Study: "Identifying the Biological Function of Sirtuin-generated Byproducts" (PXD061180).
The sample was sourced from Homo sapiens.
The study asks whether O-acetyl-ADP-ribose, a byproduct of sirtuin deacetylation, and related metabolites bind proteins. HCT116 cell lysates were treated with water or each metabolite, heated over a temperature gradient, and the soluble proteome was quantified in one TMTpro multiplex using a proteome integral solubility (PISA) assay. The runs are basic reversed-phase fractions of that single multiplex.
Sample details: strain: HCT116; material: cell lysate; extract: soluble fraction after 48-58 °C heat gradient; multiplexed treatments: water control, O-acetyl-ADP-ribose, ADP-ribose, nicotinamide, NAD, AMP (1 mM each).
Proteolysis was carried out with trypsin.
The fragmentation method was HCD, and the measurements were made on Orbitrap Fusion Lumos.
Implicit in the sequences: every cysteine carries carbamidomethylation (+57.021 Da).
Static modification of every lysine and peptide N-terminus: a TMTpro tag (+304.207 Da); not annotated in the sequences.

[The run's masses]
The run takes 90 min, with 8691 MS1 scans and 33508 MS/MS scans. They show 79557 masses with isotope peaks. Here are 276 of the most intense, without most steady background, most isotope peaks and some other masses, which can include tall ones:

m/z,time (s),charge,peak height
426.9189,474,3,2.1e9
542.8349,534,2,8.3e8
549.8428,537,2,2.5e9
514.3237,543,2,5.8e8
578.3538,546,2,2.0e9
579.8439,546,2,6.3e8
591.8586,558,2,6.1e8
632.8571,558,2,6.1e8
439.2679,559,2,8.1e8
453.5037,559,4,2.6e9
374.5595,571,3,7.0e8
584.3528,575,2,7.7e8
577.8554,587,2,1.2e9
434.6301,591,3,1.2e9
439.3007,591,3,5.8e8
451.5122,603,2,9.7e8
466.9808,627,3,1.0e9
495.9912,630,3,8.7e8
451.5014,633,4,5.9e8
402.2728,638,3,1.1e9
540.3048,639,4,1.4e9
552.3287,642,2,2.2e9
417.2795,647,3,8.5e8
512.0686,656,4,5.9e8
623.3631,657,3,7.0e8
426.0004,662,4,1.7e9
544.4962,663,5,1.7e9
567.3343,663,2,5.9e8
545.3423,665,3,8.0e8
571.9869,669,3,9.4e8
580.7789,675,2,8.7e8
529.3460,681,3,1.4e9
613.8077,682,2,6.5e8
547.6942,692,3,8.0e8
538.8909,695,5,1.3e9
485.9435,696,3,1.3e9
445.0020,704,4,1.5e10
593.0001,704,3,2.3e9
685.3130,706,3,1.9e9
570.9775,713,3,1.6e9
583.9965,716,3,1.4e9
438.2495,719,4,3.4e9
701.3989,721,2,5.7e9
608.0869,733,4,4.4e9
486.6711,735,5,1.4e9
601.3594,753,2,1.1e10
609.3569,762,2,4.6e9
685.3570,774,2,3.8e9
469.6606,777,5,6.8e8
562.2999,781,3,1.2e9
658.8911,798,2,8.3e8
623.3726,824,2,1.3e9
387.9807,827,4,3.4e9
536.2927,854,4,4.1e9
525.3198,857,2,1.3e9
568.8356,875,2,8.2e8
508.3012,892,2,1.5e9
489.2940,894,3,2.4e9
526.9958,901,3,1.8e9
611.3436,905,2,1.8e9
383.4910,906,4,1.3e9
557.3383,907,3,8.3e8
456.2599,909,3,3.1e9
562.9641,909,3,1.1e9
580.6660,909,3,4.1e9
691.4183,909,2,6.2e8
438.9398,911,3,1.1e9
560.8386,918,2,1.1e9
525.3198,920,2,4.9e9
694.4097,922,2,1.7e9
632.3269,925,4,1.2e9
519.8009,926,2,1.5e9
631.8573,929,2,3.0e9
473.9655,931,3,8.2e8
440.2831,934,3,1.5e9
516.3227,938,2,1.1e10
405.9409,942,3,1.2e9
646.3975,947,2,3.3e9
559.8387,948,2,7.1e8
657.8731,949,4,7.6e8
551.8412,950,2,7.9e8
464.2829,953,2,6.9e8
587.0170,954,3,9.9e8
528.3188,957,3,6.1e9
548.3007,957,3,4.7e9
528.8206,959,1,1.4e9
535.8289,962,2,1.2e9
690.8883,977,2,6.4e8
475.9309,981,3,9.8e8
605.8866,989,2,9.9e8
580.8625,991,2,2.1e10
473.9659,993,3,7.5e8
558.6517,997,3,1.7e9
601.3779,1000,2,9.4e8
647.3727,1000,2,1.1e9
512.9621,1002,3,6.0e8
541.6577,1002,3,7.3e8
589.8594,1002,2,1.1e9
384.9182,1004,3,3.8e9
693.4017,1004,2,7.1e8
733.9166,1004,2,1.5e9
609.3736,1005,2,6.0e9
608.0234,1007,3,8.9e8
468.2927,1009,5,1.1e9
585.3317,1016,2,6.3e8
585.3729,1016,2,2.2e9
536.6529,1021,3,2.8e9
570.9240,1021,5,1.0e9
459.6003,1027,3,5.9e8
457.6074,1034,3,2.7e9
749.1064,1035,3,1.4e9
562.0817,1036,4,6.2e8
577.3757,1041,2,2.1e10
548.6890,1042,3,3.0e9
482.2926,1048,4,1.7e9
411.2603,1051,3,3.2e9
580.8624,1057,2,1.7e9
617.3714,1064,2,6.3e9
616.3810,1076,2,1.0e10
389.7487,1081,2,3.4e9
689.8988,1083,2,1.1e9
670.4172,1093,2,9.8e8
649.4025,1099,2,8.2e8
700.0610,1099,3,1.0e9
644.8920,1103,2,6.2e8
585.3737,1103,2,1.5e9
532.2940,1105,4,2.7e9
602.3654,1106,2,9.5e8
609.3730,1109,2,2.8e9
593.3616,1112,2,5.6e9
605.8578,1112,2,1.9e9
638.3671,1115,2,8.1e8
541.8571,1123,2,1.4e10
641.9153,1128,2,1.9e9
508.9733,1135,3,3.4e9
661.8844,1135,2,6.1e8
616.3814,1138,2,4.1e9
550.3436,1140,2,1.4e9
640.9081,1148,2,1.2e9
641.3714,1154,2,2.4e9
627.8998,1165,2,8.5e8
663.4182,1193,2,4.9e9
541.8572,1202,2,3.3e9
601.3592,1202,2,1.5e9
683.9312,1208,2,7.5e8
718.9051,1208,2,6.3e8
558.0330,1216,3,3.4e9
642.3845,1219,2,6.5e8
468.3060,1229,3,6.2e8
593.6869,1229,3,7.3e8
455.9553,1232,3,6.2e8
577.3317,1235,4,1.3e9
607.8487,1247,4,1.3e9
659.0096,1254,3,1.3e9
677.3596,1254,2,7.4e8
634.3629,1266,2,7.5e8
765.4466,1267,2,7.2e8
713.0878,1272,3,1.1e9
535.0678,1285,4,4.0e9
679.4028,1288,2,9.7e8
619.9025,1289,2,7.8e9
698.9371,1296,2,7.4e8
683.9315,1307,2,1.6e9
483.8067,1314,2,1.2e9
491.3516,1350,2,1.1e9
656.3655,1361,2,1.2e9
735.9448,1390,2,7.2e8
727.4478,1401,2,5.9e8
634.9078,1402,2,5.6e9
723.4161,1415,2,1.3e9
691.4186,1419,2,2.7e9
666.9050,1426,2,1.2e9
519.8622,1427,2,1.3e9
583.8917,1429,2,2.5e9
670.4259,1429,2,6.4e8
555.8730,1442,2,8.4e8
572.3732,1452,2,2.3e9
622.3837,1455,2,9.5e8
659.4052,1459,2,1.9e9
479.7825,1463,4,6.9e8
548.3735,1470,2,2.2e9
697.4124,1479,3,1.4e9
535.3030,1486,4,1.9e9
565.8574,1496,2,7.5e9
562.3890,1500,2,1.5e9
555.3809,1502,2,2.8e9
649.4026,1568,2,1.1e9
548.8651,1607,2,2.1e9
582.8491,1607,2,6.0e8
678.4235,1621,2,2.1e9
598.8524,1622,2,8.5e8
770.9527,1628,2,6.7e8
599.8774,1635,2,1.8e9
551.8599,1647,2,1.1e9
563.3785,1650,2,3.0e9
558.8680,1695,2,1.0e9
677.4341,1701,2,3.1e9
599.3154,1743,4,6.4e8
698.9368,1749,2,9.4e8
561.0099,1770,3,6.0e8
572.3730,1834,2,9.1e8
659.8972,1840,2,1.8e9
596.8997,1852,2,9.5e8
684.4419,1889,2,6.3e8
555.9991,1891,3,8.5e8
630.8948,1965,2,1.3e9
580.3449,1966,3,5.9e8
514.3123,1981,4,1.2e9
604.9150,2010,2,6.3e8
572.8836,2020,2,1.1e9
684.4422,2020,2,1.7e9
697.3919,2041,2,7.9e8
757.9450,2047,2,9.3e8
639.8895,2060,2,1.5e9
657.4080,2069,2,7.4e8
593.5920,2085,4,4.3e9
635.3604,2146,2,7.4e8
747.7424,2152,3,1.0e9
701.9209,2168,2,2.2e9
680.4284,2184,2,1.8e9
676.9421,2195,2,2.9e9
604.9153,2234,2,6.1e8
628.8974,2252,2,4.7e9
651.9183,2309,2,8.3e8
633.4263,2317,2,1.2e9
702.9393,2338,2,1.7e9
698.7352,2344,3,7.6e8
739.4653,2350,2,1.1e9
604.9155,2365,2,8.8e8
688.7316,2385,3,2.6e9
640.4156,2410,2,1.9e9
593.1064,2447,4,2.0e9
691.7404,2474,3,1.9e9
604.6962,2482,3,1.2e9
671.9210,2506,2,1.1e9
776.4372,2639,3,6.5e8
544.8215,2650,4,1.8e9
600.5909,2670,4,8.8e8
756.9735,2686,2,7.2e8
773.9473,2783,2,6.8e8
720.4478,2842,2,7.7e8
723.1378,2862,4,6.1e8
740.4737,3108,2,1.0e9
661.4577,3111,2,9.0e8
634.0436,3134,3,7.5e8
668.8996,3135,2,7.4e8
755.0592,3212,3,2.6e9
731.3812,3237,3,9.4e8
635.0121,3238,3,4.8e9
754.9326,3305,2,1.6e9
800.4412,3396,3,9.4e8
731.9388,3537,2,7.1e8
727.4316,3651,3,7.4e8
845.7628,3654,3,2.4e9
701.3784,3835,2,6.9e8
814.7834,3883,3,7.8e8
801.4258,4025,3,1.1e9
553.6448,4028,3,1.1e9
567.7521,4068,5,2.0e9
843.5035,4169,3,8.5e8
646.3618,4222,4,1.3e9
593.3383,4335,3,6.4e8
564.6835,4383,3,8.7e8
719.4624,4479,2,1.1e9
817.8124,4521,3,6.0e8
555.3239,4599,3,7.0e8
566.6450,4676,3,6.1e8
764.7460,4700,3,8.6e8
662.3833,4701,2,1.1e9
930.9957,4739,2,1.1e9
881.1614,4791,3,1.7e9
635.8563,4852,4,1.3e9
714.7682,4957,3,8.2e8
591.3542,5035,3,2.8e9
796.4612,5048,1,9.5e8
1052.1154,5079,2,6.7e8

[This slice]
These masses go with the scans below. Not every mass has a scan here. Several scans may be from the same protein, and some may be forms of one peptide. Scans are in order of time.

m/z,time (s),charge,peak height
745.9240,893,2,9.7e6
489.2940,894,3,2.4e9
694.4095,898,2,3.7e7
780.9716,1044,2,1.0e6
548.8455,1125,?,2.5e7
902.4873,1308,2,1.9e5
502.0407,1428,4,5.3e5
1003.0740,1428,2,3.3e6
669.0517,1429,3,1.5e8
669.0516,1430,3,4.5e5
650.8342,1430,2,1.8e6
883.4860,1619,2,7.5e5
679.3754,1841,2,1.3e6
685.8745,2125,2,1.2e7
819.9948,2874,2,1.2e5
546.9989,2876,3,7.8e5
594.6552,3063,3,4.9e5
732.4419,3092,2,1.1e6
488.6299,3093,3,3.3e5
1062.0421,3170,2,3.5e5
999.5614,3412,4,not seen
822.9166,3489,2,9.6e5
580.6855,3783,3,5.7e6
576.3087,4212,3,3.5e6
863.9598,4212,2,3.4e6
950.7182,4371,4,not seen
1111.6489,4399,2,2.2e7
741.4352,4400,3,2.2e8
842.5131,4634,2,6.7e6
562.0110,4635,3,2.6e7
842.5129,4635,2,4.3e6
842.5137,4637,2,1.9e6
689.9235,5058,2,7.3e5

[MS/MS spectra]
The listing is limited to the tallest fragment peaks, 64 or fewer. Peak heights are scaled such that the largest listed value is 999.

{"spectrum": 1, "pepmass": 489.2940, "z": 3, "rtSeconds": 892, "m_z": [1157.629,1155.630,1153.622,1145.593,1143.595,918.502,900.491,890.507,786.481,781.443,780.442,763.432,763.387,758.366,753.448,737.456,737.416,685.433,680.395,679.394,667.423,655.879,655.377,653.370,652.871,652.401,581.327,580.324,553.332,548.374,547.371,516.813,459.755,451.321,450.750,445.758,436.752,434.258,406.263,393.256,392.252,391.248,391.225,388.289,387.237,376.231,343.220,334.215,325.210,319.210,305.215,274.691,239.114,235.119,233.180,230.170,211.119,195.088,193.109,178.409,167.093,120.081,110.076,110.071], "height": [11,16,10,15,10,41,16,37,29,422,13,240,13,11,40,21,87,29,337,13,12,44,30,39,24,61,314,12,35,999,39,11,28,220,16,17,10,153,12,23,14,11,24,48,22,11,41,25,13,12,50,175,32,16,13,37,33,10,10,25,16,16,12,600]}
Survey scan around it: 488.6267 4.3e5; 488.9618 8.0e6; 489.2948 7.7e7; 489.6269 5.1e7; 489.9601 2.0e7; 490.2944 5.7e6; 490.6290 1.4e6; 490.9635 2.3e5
Peaks accounted for: imm. H 110.07, imm. F 120.08, internal TH-CO 211.12, internal HP 235.12, internal TH 239.11, y2 2+ 274.69, cleaved tag 305.22, y3 2+ 343.22, a1 406.26, b1 434.26, b5-H2O 2+ 450.75, y1 451.32, b5 2+ 459.76, y6 2+ 516.81, y2 548.37, a2 553.33, b2 581.33, a3 652.40, y3-H2O 667.42, b3 680.40, y3 685.43, a4 753.45, b4-H2O 763.43, b4 781.44, y4 786.48, a5 890.51, b5-H2O 900.49, b5 918.50
Best hit: EFVTHPK, 99%

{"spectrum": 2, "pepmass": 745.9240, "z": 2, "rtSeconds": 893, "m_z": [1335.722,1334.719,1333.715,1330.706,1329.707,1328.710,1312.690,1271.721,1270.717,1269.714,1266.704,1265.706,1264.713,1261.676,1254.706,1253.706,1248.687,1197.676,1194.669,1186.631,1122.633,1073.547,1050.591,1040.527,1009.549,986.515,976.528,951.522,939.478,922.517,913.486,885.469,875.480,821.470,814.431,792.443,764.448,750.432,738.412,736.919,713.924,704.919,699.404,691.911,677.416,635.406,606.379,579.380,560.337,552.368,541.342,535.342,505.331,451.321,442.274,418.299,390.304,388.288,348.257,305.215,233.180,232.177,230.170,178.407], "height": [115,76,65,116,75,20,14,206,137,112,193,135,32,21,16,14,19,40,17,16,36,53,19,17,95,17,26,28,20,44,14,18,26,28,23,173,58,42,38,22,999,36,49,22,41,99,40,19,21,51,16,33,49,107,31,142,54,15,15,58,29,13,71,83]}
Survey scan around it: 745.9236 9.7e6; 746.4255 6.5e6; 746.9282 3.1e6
Peaks accounted for: cleaved tag 305.22, a1 390.30, b1 418.30, y1 451.32, b2 505.33, y2-NH3 535.34, y2 552.37, b3 606.38, y3-CH4SO 635.41, b4 677.42, y3 699.40, p-CH4SO 2+ 713.92, p-H2O 2+ 736.92, y4-CH4SO 750.43, a5 764.45, b5 792.44, y4 814.43, y5-CH4SO 821.47, b6-CH4SO 875.48, y5 885.47, y6-CH4SO 922.52, b6 939.48, b7-CH4SO 976.53, y6 986.52, y7-CH4SO 1009.55, b7 1040.53, y7 1073.55
Best hit: LSTADM(+15.99)TK, 99%

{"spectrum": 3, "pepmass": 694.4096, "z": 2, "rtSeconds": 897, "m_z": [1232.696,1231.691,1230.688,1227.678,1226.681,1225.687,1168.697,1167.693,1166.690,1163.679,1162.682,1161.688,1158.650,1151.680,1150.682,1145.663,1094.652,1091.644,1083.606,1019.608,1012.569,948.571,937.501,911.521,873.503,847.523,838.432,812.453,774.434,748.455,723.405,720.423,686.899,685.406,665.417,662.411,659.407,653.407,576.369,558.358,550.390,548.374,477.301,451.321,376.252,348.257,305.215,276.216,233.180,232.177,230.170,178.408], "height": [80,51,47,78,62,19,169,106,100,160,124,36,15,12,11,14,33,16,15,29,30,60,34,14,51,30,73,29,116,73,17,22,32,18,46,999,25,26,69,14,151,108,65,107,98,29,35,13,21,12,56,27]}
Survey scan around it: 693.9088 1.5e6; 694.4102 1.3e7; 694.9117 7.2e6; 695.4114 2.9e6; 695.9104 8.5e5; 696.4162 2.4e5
Peaks accounted for: cleaved tag 305.22, a1 348.26, b1 376.25, y1 451.32, b2 477.30, a3 548.37, y2 550.39, b3-H2O 558.36, b3 576.37, b4-CH4SO 659.41, p-CH4SO 2+ 662.41, y3 665.42, p-H2O 2+ 685.41, b4 723.41, y4-CH4SO 748.46, b5-CH4SO 774.43, y4 812.45, b5 838.43, y5-CH4SO 847.52, b6-CH4SO 873.50, y5 911.52, b6 937.50, y6-CH4SO 948.57, y6 1012.57
Best hit: ATVM(+15.99)DVK, 99%

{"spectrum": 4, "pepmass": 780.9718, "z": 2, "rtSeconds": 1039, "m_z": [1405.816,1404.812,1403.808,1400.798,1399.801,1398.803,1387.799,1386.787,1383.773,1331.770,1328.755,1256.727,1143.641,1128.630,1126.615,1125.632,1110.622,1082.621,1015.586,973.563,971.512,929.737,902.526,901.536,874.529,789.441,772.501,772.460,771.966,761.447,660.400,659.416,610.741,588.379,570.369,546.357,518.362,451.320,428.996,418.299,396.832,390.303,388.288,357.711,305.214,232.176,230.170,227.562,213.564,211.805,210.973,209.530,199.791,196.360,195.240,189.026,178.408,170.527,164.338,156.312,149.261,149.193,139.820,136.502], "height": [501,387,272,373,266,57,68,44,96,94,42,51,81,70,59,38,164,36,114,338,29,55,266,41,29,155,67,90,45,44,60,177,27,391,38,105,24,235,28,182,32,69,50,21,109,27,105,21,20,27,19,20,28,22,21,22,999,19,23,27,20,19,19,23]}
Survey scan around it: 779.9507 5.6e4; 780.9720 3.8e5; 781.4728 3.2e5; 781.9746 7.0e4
Peaks accounted for: cleaved tag 305.21, a1 390.30, b1 418.30, y1 451.32, a2 518.36, b2 546.36, y2-H2O 570.37, y2 588.38, y3 659.42, b3 660.40, a4 761.45, p-H2O 2+ 771.97, p-NH3 2+ 772.46, y4 772.50, b4 789.44, a5 874.53, y5 901.54, b5 902.53, b6 973.56, y6 1015.59, a7 1082.62, b7 1110.62, y7-H2O 1125.63, y7-NH3 1126.62, y7 1143.64
Best hit: LQNELAHK, 99%

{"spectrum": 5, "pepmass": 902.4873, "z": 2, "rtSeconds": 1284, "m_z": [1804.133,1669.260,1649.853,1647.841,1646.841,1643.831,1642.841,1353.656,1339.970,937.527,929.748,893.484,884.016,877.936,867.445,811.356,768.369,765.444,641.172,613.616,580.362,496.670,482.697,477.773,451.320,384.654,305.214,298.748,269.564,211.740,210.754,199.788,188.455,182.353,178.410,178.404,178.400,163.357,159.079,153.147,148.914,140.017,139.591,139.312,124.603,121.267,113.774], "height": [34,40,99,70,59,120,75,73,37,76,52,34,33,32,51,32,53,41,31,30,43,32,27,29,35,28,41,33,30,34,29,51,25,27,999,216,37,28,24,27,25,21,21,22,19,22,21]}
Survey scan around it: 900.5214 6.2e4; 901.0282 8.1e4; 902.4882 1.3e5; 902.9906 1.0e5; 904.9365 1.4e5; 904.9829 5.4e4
Peaks accounted for: none made
Best hit: unidentified

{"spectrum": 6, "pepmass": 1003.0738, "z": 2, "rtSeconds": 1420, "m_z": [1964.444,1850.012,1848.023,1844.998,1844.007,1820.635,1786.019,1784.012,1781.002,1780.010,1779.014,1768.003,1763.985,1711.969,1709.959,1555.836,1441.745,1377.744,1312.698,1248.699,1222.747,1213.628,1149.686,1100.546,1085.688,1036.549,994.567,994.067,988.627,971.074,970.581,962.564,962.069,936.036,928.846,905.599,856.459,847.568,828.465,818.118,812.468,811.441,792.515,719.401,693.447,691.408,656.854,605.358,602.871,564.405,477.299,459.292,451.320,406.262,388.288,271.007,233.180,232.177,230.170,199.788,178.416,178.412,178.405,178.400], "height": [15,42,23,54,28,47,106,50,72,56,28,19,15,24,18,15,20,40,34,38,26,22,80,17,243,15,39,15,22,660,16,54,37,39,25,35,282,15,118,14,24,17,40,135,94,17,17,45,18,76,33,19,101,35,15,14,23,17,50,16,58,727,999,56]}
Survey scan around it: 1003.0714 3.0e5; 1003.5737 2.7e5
Peaks accounted for: b1 406.26, y1 451.32, b2-H2O 459.29, b2 477.30, y2 564.41, b3 605.36, b9 2+ 656.85, a4 691.41, y3 693.45, b4 719.40, y4 792.52, a5 828.47, b5 856.46, y5 905.60, p-CH4SO 2+ 971.07, p-H2O 2+ 994.07, p-NH3 2+ 994.57, b7-CH4SO 1036.55, y7-CH4SO 1085.69, b7 1100.55, y7 1149.69, b8 1213.63, y8-CH4SO 1222.75, b9-CH4SO 1248.70, b9 1312.70, b10-CH4SO 1377.74, b10 1441.75
Best hit: TAQNHPM(+15.99)LVELK, 99%

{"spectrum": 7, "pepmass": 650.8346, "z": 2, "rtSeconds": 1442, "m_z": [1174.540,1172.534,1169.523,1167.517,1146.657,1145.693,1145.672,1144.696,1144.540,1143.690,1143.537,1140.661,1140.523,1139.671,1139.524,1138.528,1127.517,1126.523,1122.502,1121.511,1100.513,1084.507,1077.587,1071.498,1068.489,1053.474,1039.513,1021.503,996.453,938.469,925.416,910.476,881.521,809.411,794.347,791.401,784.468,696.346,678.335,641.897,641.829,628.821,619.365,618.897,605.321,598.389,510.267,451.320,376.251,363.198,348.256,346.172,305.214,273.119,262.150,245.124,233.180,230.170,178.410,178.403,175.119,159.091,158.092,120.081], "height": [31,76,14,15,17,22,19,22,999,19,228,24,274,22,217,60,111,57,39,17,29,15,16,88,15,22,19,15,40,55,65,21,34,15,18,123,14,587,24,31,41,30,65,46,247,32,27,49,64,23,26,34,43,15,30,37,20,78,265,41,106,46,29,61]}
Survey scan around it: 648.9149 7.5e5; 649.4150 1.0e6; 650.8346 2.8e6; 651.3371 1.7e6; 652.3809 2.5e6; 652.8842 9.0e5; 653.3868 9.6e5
Peaks accounted for: imm. F 120.08, y1-NH3 158.09, imm. W 159.09, y1 175.12, y2-NH3 245.12, y2 262.15, cleaved tag 305.21, y3-NH3 346.17, a1 348.26, y3 363.20, b1 376.25, y4 510.27, b4 605.32, p-H2O 2+ 641.83, y5-H2O 678.34, y5 696.35, b5 791.40, y6-NH3 794.35, a6 910.48, y8 925.42, b6 938.47, b7-H2O 1021.50, b7 1039.51
Best hit: AGGDWFTSR, 99%

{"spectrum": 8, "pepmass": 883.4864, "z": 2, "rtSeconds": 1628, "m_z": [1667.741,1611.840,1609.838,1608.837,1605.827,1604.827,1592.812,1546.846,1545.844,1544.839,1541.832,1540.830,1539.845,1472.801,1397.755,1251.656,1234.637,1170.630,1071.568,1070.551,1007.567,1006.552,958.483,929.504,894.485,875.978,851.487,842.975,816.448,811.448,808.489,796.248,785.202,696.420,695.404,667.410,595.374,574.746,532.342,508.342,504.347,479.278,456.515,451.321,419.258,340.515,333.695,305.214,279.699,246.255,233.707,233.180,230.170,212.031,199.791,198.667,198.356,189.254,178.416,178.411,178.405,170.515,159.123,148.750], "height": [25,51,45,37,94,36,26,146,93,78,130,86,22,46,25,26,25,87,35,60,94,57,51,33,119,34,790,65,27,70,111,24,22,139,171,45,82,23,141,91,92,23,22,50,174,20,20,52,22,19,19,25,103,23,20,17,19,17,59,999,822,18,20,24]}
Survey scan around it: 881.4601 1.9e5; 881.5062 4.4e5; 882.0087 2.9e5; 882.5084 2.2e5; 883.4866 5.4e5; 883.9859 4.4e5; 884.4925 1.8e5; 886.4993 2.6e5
Peaks accounted for: cleaved tag 305.21, b1 419.26, y1 451.32, a2 504.35, y2 508.34, b2 532.34, y3 595.37, a3 667.41, b3 695.40, y4 696.42, b4 808.49, y5 811.45, p-CH4SO 2+ 851.49, y6-CH4SO 894.49, y6 958.48, b6-CH4SO 1006.55, y7-CH4SO 1007.57, b6 1070.55, y7 1071.57, y8-CH4SO 1170.63, y8 1234.64, b9-CH4SO 1251.66
Best hit: NIYLM(+15.99)DTSGK, 99%

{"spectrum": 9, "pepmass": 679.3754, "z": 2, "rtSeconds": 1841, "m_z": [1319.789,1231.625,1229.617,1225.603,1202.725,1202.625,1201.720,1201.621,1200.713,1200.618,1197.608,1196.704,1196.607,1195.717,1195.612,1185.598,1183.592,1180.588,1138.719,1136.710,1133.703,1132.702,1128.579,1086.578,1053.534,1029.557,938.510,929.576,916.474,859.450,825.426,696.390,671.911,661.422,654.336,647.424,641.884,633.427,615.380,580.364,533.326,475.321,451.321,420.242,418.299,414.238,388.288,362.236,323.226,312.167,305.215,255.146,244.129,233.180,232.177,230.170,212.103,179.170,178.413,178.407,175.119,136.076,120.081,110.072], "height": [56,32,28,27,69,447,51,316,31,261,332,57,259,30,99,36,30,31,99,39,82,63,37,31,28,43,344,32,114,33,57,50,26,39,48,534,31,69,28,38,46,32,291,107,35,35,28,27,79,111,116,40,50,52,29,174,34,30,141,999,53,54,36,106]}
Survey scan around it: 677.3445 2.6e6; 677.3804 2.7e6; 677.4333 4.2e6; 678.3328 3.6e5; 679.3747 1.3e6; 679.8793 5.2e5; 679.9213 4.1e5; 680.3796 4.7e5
Peaks accounted for: imm. Y 136.08, y1 175.12, y2-NH3 255.15, cleaved tag 305.22, y3-NH3 312.17, b1 420.24, b2 533.33, b3 696.39, y7 825.43, b4 859.45, b5 916.47, y8 938.51, b6 1029.56, b7 1086.58
Best hit: DIYYGIGPR, 99%

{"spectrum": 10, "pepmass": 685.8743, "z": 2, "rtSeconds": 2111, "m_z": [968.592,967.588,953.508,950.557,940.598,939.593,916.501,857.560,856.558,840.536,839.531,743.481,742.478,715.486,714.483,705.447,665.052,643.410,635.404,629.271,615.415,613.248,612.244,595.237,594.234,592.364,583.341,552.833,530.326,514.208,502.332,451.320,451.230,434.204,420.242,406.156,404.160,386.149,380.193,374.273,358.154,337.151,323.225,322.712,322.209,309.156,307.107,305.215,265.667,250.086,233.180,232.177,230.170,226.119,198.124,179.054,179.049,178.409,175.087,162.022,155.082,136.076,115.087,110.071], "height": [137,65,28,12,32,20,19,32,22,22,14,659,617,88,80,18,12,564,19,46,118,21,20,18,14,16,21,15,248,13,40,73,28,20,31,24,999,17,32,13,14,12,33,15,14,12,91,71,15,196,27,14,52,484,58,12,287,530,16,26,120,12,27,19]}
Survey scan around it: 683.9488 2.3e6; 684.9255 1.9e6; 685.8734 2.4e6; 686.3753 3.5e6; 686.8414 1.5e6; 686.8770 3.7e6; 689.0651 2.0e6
Peaks accounted for: internal PG 155.08, y1 179.05, internal PQ-CO 198.12, internal PQ 226.12, y2 250.09, cleaved tag 305.22, y3 307.11, a1 374.27, internal PQPG 380.19, y4-H2O 386.15, y4 404.16, internal PQPGA 451.23, a2 502.33, b2 530.33, y6-NH3 612.24, a3 615.42, y6 629.27, b3 643.41, a4 714.48, b4 742.48, b5 839.53, a6 939.59, b6-NH3 950.56, b6 967.59
Best hit: PQLVPQPGAC, 99%

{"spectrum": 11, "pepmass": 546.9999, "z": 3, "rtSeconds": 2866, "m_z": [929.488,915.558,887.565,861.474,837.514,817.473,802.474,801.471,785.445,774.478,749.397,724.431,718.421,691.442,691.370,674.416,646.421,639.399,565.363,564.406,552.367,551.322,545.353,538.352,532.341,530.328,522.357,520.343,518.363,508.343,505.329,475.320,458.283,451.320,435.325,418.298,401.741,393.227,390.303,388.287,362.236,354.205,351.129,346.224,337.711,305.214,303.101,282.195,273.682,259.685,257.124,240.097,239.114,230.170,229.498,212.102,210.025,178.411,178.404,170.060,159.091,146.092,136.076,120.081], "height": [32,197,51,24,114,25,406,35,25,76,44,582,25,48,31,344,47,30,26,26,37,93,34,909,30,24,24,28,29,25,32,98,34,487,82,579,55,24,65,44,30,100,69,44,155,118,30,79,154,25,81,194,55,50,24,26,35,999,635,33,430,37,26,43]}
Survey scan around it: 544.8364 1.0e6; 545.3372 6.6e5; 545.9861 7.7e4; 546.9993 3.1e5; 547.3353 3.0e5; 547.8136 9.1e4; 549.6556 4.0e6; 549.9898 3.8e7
Peaks accounted for: imm. W 159.09, internal QQ 257.12, cleaved tag 305.21, y3-NH3 2+ 354.21, a1 390.30, b1 418.30, y1 451.32, a2 518.36, y2-H2O 520.34, y2 538.35, a3 646.42, b3 674.42, y3 724.43, a4 774.48, b4-NH3 785.45, b4 802.47, y4 837.51, a5 887.57, b5 915.56
Best hit: LQQQLWSK, 99%

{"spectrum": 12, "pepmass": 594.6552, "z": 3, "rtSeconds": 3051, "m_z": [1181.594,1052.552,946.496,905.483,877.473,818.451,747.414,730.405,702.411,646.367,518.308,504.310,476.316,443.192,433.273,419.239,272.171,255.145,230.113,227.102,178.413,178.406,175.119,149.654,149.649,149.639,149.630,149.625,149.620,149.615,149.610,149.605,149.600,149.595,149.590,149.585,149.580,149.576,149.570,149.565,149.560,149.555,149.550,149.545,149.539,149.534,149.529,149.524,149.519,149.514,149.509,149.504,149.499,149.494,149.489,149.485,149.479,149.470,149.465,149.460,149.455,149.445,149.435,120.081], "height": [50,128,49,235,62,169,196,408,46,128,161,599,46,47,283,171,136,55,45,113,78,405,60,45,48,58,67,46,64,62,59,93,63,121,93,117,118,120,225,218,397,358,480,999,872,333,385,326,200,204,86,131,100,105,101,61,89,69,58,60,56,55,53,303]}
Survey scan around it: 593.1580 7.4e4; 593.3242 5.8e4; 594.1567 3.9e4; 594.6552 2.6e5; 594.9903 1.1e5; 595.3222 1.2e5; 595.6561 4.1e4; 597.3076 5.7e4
Peaks accounted for: imm. F 120.08, y1 175.12, y2-NH3 255.15, y2 272.17, y3 419.24, b1 433.27, a2 476.32, b2 504.31, y4 518.31, y5 646.37, a4 702.41, b4 730.41, y6 747.41, y7 818.45, b5 877.47, y8 905.48, b6-H2O 946.50, y9 1052.55, y10 1181.59
Best hit: QAPEFSATQVFPR, 99%

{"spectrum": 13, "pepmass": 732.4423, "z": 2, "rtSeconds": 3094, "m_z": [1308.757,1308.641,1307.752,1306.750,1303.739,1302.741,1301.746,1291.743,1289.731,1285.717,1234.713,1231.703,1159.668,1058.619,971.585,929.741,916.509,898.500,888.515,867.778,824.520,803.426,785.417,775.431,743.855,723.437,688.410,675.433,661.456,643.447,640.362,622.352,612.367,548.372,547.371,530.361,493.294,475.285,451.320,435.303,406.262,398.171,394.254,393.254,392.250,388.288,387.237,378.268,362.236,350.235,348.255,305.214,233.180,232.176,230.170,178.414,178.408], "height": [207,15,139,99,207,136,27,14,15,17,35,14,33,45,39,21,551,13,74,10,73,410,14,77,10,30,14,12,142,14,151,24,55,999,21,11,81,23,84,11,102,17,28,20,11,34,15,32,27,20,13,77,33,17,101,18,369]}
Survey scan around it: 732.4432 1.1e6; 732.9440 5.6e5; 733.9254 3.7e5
Peaks accounted for: cleaved tag 305.21, a1 378.27, internal SFY 398.17, b1 406.26, y1 451.32, b2-H2O 475.29, b2 493.29, y2-H2O 530.36, y2 548.37, a3 612.37, b3-H2O 622.35, b3 640.36, y3-H2O 643.45, y3 661.46, p-H2O 2+ 723.44, a4 775.43, b4-H2O 785.42, b4 803.43, y4 824.52, a5 888.52, b5-H2O 898.50, b5 916.51, y5 971.59, y6 1058.62
Best hit: TSFYLPK, 99%

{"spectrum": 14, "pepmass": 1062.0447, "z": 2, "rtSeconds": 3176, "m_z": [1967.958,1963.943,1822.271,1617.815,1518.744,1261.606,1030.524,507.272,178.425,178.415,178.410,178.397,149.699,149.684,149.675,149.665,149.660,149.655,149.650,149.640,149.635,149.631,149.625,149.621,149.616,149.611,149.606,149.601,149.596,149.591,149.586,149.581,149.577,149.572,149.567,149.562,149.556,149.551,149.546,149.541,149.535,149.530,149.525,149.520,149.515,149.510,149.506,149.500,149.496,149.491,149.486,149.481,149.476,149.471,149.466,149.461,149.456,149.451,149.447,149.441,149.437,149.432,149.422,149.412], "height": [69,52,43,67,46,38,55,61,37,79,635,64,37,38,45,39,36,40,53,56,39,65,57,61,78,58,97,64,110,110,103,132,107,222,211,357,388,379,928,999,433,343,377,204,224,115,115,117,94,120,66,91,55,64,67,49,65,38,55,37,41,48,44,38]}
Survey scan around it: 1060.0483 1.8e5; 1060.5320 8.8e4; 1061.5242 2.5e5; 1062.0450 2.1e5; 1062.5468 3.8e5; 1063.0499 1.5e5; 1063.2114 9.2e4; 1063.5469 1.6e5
Peaks accounted for: b2 507.27
Best hit: SDVASVNWSAPSQAFPR, 60%

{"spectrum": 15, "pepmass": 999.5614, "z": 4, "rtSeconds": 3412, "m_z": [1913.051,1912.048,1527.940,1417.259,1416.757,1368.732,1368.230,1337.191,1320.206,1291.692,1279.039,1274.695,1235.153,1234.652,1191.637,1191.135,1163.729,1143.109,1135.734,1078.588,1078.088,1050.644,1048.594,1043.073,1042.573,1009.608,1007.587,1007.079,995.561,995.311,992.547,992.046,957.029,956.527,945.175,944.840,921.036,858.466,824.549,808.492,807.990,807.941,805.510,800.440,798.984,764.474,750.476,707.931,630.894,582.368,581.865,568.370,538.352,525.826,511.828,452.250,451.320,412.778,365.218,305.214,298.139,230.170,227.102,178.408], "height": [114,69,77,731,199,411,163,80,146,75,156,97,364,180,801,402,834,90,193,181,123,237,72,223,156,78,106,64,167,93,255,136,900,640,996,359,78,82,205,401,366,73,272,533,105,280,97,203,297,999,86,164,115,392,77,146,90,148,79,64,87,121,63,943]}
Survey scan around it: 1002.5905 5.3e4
Peaks accounted for: internal PE 227.10, internal PEA 298.14, cleaved tag 305.21, internal LPPG 365.22, b2 2+ 412.78, y1 451.32, internal PPGLS 452.25, b4 2+ 525.83, y2 538.35, b5 2+ 582.37, b6 2+ 630.89, b8 2+ 707.93, b9 2+ 764.47, b10-H2O 2+ 798.98, y5 805.51, y13 2+ 807.94, b10 2+ 807.99, b10 2+ isotope 808.49, b2 824.55, y14 2+ 858.47, b12 2+ 921.04, y26 3+ 944.84, y26 3+ isotope 945.18, y16 2+ 956.53, y16 2+ isotope 957.03, y17 2+ 992.05, y17 2+ isotope 992.55, p-NH3 4+ 995.31, p-NH3 4+ isotope 995.56, b14 2+ 1007.08, b14 2+ isotope 1007.59, y18 2+ 1042.57, y18 2+ isotope 1043.07, y8 1048.59, b4 1050.64, y19 2+ 1078.09, y19 2+ isotope 1078.59, a5 1135.73, b5 1163.73, y21 2+ 1191.14, y21 2+ isotope 1191.64, y22 2+ 1234.65, y22 2+ isotope 1235.15, y10 1274.70, y25 2+ 1368.23, y25 2+ isotope 1368.73, y26 2+ 1416.76, b9 1527.94, y16 1912.05, y16 isotope 1913.05
Best hit: SKPELPPGLSPEATAPVTPSRPEGGEPGLSK, 99%

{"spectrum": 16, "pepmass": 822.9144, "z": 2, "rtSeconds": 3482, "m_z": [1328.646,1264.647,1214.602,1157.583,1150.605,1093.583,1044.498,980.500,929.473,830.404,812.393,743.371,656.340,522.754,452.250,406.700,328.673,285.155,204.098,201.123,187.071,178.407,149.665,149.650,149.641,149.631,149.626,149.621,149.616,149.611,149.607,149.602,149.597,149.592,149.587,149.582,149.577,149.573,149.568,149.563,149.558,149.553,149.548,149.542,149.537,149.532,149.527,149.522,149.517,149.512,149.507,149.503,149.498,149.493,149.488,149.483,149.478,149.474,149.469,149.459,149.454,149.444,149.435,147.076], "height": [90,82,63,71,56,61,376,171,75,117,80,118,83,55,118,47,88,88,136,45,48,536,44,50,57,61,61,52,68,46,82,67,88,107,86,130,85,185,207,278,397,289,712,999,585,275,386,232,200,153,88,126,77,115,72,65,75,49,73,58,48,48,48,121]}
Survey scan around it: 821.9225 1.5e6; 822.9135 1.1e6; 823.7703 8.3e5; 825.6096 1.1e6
Peaks accounted for: y1 147.08, y2-NH3 187.07, y2 204.10, b1 452.25, b3 656.34, b4 743.37, b5-H2O 812.39, b5 830.40, b6 929.47, b7-CH4SO 980.50, b7 1044.50, b8-CH4SO 1093.58, b9-CH4SO 1150.61, b8 1157.58, b9 1214.60, b10-CH4SO 1264.65, b10 1328.65
Best hit: M(+15.99)FGSSVDLGNLGQ, 99%

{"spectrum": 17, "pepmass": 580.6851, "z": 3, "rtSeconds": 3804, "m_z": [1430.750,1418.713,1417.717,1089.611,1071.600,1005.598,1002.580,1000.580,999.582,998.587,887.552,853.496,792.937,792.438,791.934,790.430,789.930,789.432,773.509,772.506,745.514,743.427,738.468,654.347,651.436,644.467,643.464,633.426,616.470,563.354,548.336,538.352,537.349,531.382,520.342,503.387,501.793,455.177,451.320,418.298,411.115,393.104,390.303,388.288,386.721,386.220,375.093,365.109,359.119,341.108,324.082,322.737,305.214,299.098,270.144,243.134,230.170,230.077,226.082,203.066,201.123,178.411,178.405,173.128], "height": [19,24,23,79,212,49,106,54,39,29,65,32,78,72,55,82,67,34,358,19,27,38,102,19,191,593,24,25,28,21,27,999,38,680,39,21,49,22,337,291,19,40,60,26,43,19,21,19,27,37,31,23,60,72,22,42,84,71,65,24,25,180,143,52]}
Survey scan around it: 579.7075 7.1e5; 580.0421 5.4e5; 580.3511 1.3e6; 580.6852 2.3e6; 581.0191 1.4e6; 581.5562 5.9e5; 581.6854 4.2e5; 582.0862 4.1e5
Peaks accounted for: internal SL-CO 173.13, internal SL 201.12, internal DS 203.07, internal ND 230.08, internal LE 243.13, cleaved tag 305.21, internal END-H2O 341.11, internal END 359.12, a1 390.30, b1 418.30, y1 451.32, a2 503.39, y2-H2O 520.34, b2 531.38, y2 538.35, a3 616.47, y3-H2O 633.43, b3 644.47, y3 651.44, y4 738.47, a4 745.51, b4 773.51, y5 853.50, b5 887.55, b6 1002.58, b7-H2O 1071.60, b7 1089.61
Best hit: LLLENDSLSK, 99%

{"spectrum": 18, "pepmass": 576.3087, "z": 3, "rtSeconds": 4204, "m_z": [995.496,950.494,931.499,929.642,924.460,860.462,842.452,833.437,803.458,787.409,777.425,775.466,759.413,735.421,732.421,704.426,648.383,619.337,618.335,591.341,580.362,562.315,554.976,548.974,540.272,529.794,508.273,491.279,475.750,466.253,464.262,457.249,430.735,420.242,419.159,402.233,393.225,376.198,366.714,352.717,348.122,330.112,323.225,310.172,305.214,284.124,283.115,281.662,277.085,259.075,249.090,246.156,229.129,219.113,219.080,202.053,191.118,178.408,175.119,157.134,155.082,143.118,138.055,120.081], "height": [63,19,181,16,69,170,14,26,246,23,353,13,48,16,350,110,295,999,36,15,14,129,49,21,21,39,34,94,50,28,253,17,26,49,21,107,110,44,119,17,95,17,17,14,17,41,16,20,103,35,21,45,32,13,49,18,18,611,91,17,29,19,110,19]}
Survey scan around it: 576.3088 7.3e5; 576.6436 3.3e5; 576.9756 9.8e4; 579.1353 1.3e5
Peaks accounted for: imm. F 120.08, y1 175.12, internal AF-CO 191.12, internal AM(+15.99) 219.08, internal AF 219.11, y2-NH3 229.13, y2 246.16, internal M(+15.99)E-CO 249.09, internal M(+15.99)E-H2O 259.08, internal M(+15.99)E 277.09, cleaved tag 305.21, internal AM(+15.99)E-H2O 330.11, internal AM(+15.99)E 348.12, y3-NH3 376.20, y3 393.23, internal AM(+15.99)EA 419.16, b1 420.24, y4 464.26, b2 491.28, p-CH4SO 3+ 554.98, b3 562.32, a4 591.34, b4 619.34, y6 648.38, a5 704.43, b5 732.42, y7-H2O 759.41, a6 775.47, y7 777.43, b6 803.46, y8-CH4SO 860.46, y8 924.46, y9-CH4SO 931.50, b7 950.49, y9 995.50
Best hit: DAAGIAM(+15.99)EAIAFAR, 99%

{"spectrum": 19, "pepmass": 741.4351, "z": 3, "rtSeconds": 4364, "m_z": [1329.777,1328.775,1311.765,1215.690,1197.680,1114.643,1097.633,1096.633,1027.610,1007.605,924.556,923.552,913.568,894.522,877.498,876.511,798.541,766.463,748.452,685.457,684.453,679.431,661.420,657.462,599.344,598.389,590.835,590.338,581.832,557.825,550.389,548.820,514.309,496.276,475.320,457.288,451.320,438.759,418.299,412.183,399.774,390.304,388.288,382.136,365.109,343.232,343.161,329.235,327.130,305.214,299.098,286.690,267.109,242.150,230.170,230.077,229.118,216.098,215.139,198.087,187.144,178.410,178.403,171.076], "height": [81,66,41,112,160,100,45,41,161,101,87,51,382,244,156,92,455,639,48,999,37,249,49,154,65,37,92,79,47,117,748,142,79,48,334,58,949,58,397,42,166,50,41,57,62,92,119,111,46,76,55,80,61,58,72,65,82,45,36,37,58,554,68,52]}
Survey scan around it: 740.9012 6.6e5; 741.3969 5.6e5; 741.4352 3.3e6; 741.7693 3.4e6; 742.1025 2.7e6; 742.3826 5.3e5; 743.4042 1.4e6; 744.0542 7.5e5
Peaks accounted for: internal TL-CO 187.14, internal QS-H2O 198.09, internal TL 215.14, internal QS 216.10, internal LD 229.12, internal DN 230.08, internal LQ 242.15, cleaved tag 305.21, internal LDN 343.16, a1 390.30, b1 418.30, y5-H2O 2+ 438.76, y1 451.32, b2 475.32, y2 550.39, a4 657.46, y3-H2O 661.42, y3 679.43, b4 685.46, y4-H2O 748.45, y4 766.46, b5 798.54, y5-H2O 876.51, y5-NH3 877.50, y5 894.52, b6 913.57, y6 1007.61, b7 1027.61, b8-H2O 1096.63, b8-H2O isotope 1097.63, b8 1114.64, b9-H2O 1197.68, b9 1215.69, b10 1328.78, b10 isotope 1329.78
Best hit: IGPILDNSTLQSEVK, 99%

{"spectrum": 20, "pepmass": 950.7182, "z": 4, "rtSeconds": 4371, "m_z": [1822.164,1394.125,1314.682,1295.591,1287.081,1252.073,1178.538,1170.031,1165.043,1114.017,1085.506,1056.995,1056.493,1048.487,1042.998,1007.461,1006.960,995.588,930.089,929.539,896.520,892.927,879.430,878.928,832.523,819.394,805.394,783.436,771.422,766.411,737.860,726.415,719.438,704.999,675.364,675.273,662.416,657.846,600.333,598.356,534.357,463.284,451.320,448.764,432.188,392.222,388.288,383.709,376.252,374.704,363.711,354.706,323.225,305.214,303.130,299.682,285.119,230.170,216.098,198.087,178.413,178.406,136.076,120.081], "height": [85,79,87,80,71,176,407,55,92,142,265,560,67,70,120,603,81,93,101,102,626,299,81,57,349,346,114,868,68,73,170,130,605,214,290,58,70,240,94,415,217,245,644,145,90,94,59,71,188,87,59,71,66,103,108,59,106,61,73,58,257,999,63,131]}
Peaks accounted for: none made
Best hit: none found

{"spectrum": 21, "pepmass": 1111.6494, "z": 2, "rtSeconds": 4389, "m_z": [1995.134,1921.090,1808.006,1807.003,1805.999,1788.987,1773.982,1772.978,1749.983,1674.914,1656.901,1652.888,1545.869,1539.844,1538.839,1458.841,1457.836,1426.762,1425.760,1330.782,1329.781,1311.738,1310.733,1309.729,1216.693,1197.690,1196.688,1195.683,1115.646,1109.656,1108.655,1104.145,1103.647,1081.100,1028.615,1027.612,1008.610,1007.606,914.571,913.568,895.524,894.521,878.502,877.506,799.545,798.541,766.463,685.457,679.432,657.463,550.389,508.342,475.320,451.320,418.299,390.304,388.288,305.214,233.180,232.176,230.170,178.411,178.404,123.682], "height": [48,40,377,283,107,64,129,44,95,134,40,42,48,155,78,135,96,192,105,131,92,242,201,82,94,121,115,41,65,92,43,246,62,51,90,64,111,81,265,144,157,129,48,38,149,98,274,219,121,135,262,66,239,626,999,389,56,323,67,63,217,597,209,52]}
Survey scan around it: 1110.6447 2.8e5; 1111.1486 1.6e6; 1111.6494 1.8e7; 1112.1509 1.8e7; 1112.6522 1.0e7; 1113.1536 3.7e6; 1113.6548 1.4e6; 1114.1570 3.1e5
The same neutral mass as scan 19, at another charge and at about the same time. Shared peaks include that scan's b6, b7, y1, y2, y3, y4, y5 and y6.
Peaks accounted for: cleaved tag 305.21, a1 390.30, b1 418.30, y1 451.32, b2 475.32, y2 550.39, a4 657.46, y3 679.43, b4 685.46, y4 766.46, b5 798.54, y5 894.52, b6 913.57, y6 1007.61, b7 1027.61, y7 1108.66, y8 1195.68, b9-H2O 1197.69, y9 1309.73, b10-NH3 1311.74
Best hit: IGPILDNSTLQSEVK, 99%

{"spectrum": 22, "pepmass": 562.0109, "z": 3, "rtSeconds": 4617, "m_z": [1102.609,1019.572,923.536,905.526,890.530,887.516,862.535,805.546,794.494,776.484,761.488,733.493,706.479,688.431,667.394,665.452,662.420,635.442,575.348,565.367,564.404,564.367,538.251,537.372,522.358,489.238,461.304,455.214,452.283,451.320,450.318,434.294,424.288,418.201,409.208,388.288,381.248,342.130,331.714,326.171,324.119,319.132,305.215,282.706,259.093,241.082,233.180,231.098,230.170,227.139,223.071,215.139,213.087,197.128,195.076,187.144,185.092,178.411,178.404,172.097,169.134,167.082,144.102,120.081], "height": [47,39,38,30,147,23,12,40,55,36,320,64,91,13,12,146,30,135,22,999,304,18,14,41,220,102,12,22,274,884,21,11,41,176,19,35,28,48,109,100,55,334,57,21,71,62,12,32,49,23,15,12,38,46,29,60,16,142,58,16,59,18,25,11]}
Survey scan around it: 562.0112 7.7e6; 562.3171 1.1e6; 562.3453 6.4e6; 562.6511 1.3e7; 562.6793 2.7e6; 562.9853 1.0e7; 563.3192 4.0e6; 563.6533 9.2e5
Peaks accounted for: imm. F 120.08, internal PV-CO 169.13, internal TL-CO 187.14, internal PV 197.13, internal ET-H2O 213.09, internal TL 215.14, internal ET 231.10, internal EE-H2O 241.08, internal EE 259.09, y2 2+ 282.71, cleaved tag 305.22, internal PVE 326.17, a1 424.29, y1-NH3 434.29, y1 451.32, b1 452.28, internal PVEE 455.21, a2 537.37, y2 564.40, b2 565.37, b3 662.42, y3 665.45, a4 733.49, b4 761.49, y4-H2O 776.48, y4 794.49, a5 862.54, b5 890.53, y5-H2O 905.53, y5 923.54, b6 1019.57, b7-H2O 1102.61
Best hit: FLPVEETLK, 99%

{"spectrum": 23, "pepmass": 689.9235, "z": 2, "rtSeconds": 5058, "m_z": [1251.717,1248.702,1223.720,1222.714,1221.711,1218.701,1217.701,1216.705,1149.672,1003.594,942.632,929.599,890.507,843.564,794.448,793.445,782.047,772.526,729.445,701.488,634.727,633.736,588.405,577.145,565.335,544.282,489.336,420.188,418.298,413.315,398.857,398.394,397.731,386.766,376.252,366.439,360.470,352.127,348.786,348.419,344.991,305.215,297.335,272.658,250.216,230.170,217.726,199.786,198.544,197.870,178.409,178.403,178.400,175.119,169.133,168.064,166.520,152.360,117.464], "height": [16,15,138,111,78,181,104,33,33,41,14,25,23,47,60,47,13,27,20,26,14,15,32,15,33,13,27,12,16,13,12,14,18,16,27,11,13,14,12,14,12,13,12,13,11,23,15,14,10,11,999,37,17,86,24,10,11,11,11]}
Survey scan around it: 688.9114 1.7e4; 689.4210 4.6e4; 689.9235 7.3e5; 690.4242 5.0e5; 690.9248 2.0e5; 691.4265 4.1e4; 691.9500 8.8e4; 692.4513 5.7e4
Peaks accounted for: y1 175.12, cleaved tag 305.22, b1 376.25, y3-NH3 420.19, b2 489.34, b3 588.41, b4 701.49, b5 772.53, b6 843.56, y8 890.51, b7 942.63, y9 1003.59
Best hit: ALVIAAVFDR, 90%

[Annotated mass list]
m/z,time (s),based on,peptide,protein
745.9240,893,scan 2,LSTADM(+15.99)TK,LAP3
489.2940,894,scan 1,EFVTHPK,LAP3
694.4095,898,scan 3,ATVM(+15.99)DVK,RPA1
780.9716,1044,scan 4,LQNELAHK,UACA
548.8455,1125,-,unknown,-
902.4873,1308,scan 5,unknown,-
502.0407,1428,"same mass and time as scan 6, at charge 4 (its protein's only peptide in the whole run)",TAQNHPM(+15.99)LVELK,LSM4 (rests on one peptide)
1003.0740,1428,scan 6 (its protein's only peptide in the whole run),TAQNHPM(+15.99)LVELK,LSM4 (rests on one peptide)
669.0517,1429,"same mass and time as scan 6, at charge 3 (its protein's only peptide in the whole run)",TAQNHPM(+15.99)LVELK,LSM4 (rests on one peptide)
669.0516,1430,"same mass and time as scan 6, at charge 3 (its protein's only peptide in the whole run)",TAQNHPM(+15.99)LVELK,LSM4 (rests on one peptide)
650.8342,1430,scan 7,AGGDWFTSR,PPP2R1A
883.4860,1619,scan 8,NIYLM(+15.99)DTSGK,RPA1
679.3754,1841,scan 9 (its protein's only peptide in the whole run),DIYYGIGPR,GLCE (rests on one peptide)
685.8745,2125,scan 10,PQLVPQPGAC,TBCD
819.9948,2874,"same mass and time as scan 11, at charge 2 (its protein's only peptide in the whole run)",LQQQLWSK,DHRSX (rests on one peptide)
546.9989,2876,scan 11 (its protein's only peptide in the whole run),LQQQLWSK,DHRSX (rests on one peptide)
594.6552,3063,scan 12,QAPEFSATQVFPR,TBCD
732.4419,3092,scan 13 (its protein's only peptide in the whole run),TSFYLPK,RASSF1 (rests on one peptide)
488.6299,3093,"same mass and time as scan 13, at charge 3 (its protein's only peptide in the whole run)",TSFYLPK,RASSF1 (rests on one peptide)
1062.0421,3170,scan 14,SDVASVNWSAPSQAFPR (uncertain),"TBCD, if the peptide is right"
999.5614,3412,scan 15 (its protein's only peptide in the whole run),SKPELPPGLSPEATAPVTPSRPEGGEPGLSK,PYM1 (rests on one peptide)
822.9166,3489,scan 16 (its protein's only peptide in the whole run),M(+15.99)FGSSVDLGNLGQ,PRKAR2A (rests on one peptide)
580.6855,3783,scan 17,LLLENDSLSK,UACA
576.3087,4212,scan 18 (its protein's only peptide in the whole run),DAAGIAM(+15.99)EAIAFAR,SRPRA (rests on one peptide)
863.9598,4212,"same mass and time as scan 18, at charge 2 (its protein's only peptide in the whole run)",DAAGIAM(+15.99)EAIAFAR,SRPRA (rests on one peptide)
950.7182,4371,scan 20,unknown,-
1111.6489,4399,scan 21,IGPILDNSTLQSEVK,PPP2R1A
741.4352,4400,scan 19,IGPILDNSTLQSEVK,PPP2R1A
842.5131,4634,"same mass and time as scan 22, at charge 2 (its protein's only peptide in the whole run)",FLPVEETLK,PAF1 (rests on one peptide)
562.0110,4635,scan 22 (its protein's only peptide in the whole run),FLPVEETLK,PAF1 (rests on one peptide)
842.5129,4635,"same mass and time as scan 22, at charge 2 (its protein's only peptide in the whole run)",FLPVEETLK,PAF1 (rests on one peptide)
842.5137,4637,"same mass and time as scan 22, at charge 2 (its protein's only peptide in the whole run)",FLPVEETLK,PAF1 (rests on one peptide)
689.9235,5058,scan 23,ALVIAAVFDR,TBCD

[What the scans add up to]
- Scans 1 and 2: 2 peptides of Cytosol aminopeptidase (LAP3, P28838). These scans cover residues 27-34 and 470-476 of its 519 residues.
- Scans 3 and 8: 2 peptides of Replication protein A 70 kDa DNA-binding subunit (RPA1, P27694). These scans cover residues 345-354 and 589-595 of its 616 residues.
- Scans 4 and 17: 2 peptides of Uveal autoantigen with coiled-coil domains and ankyrin repeats (UACA, Q9BZF9). These scans cover residues 463-470 and 785-794 of its 1416 residues.
- Scans 7, 19 and 21: 2 peptides of Serine/threonine-protein phosphatase 2A 65 kDa regulatory subunit A alpha isoform (PPP2R1A, P30153). These scans cover residues 136-144 and 547-561 of its 589 residues.
- Scans 10, 12 and 23: 3 peptides of Tubulin-specific chaperone D (TBCD, Q9BTW9). These scans cover residues 493-502, 593-605 and 1183-1192 of its 1192 residues. Scan 14 may belong here too.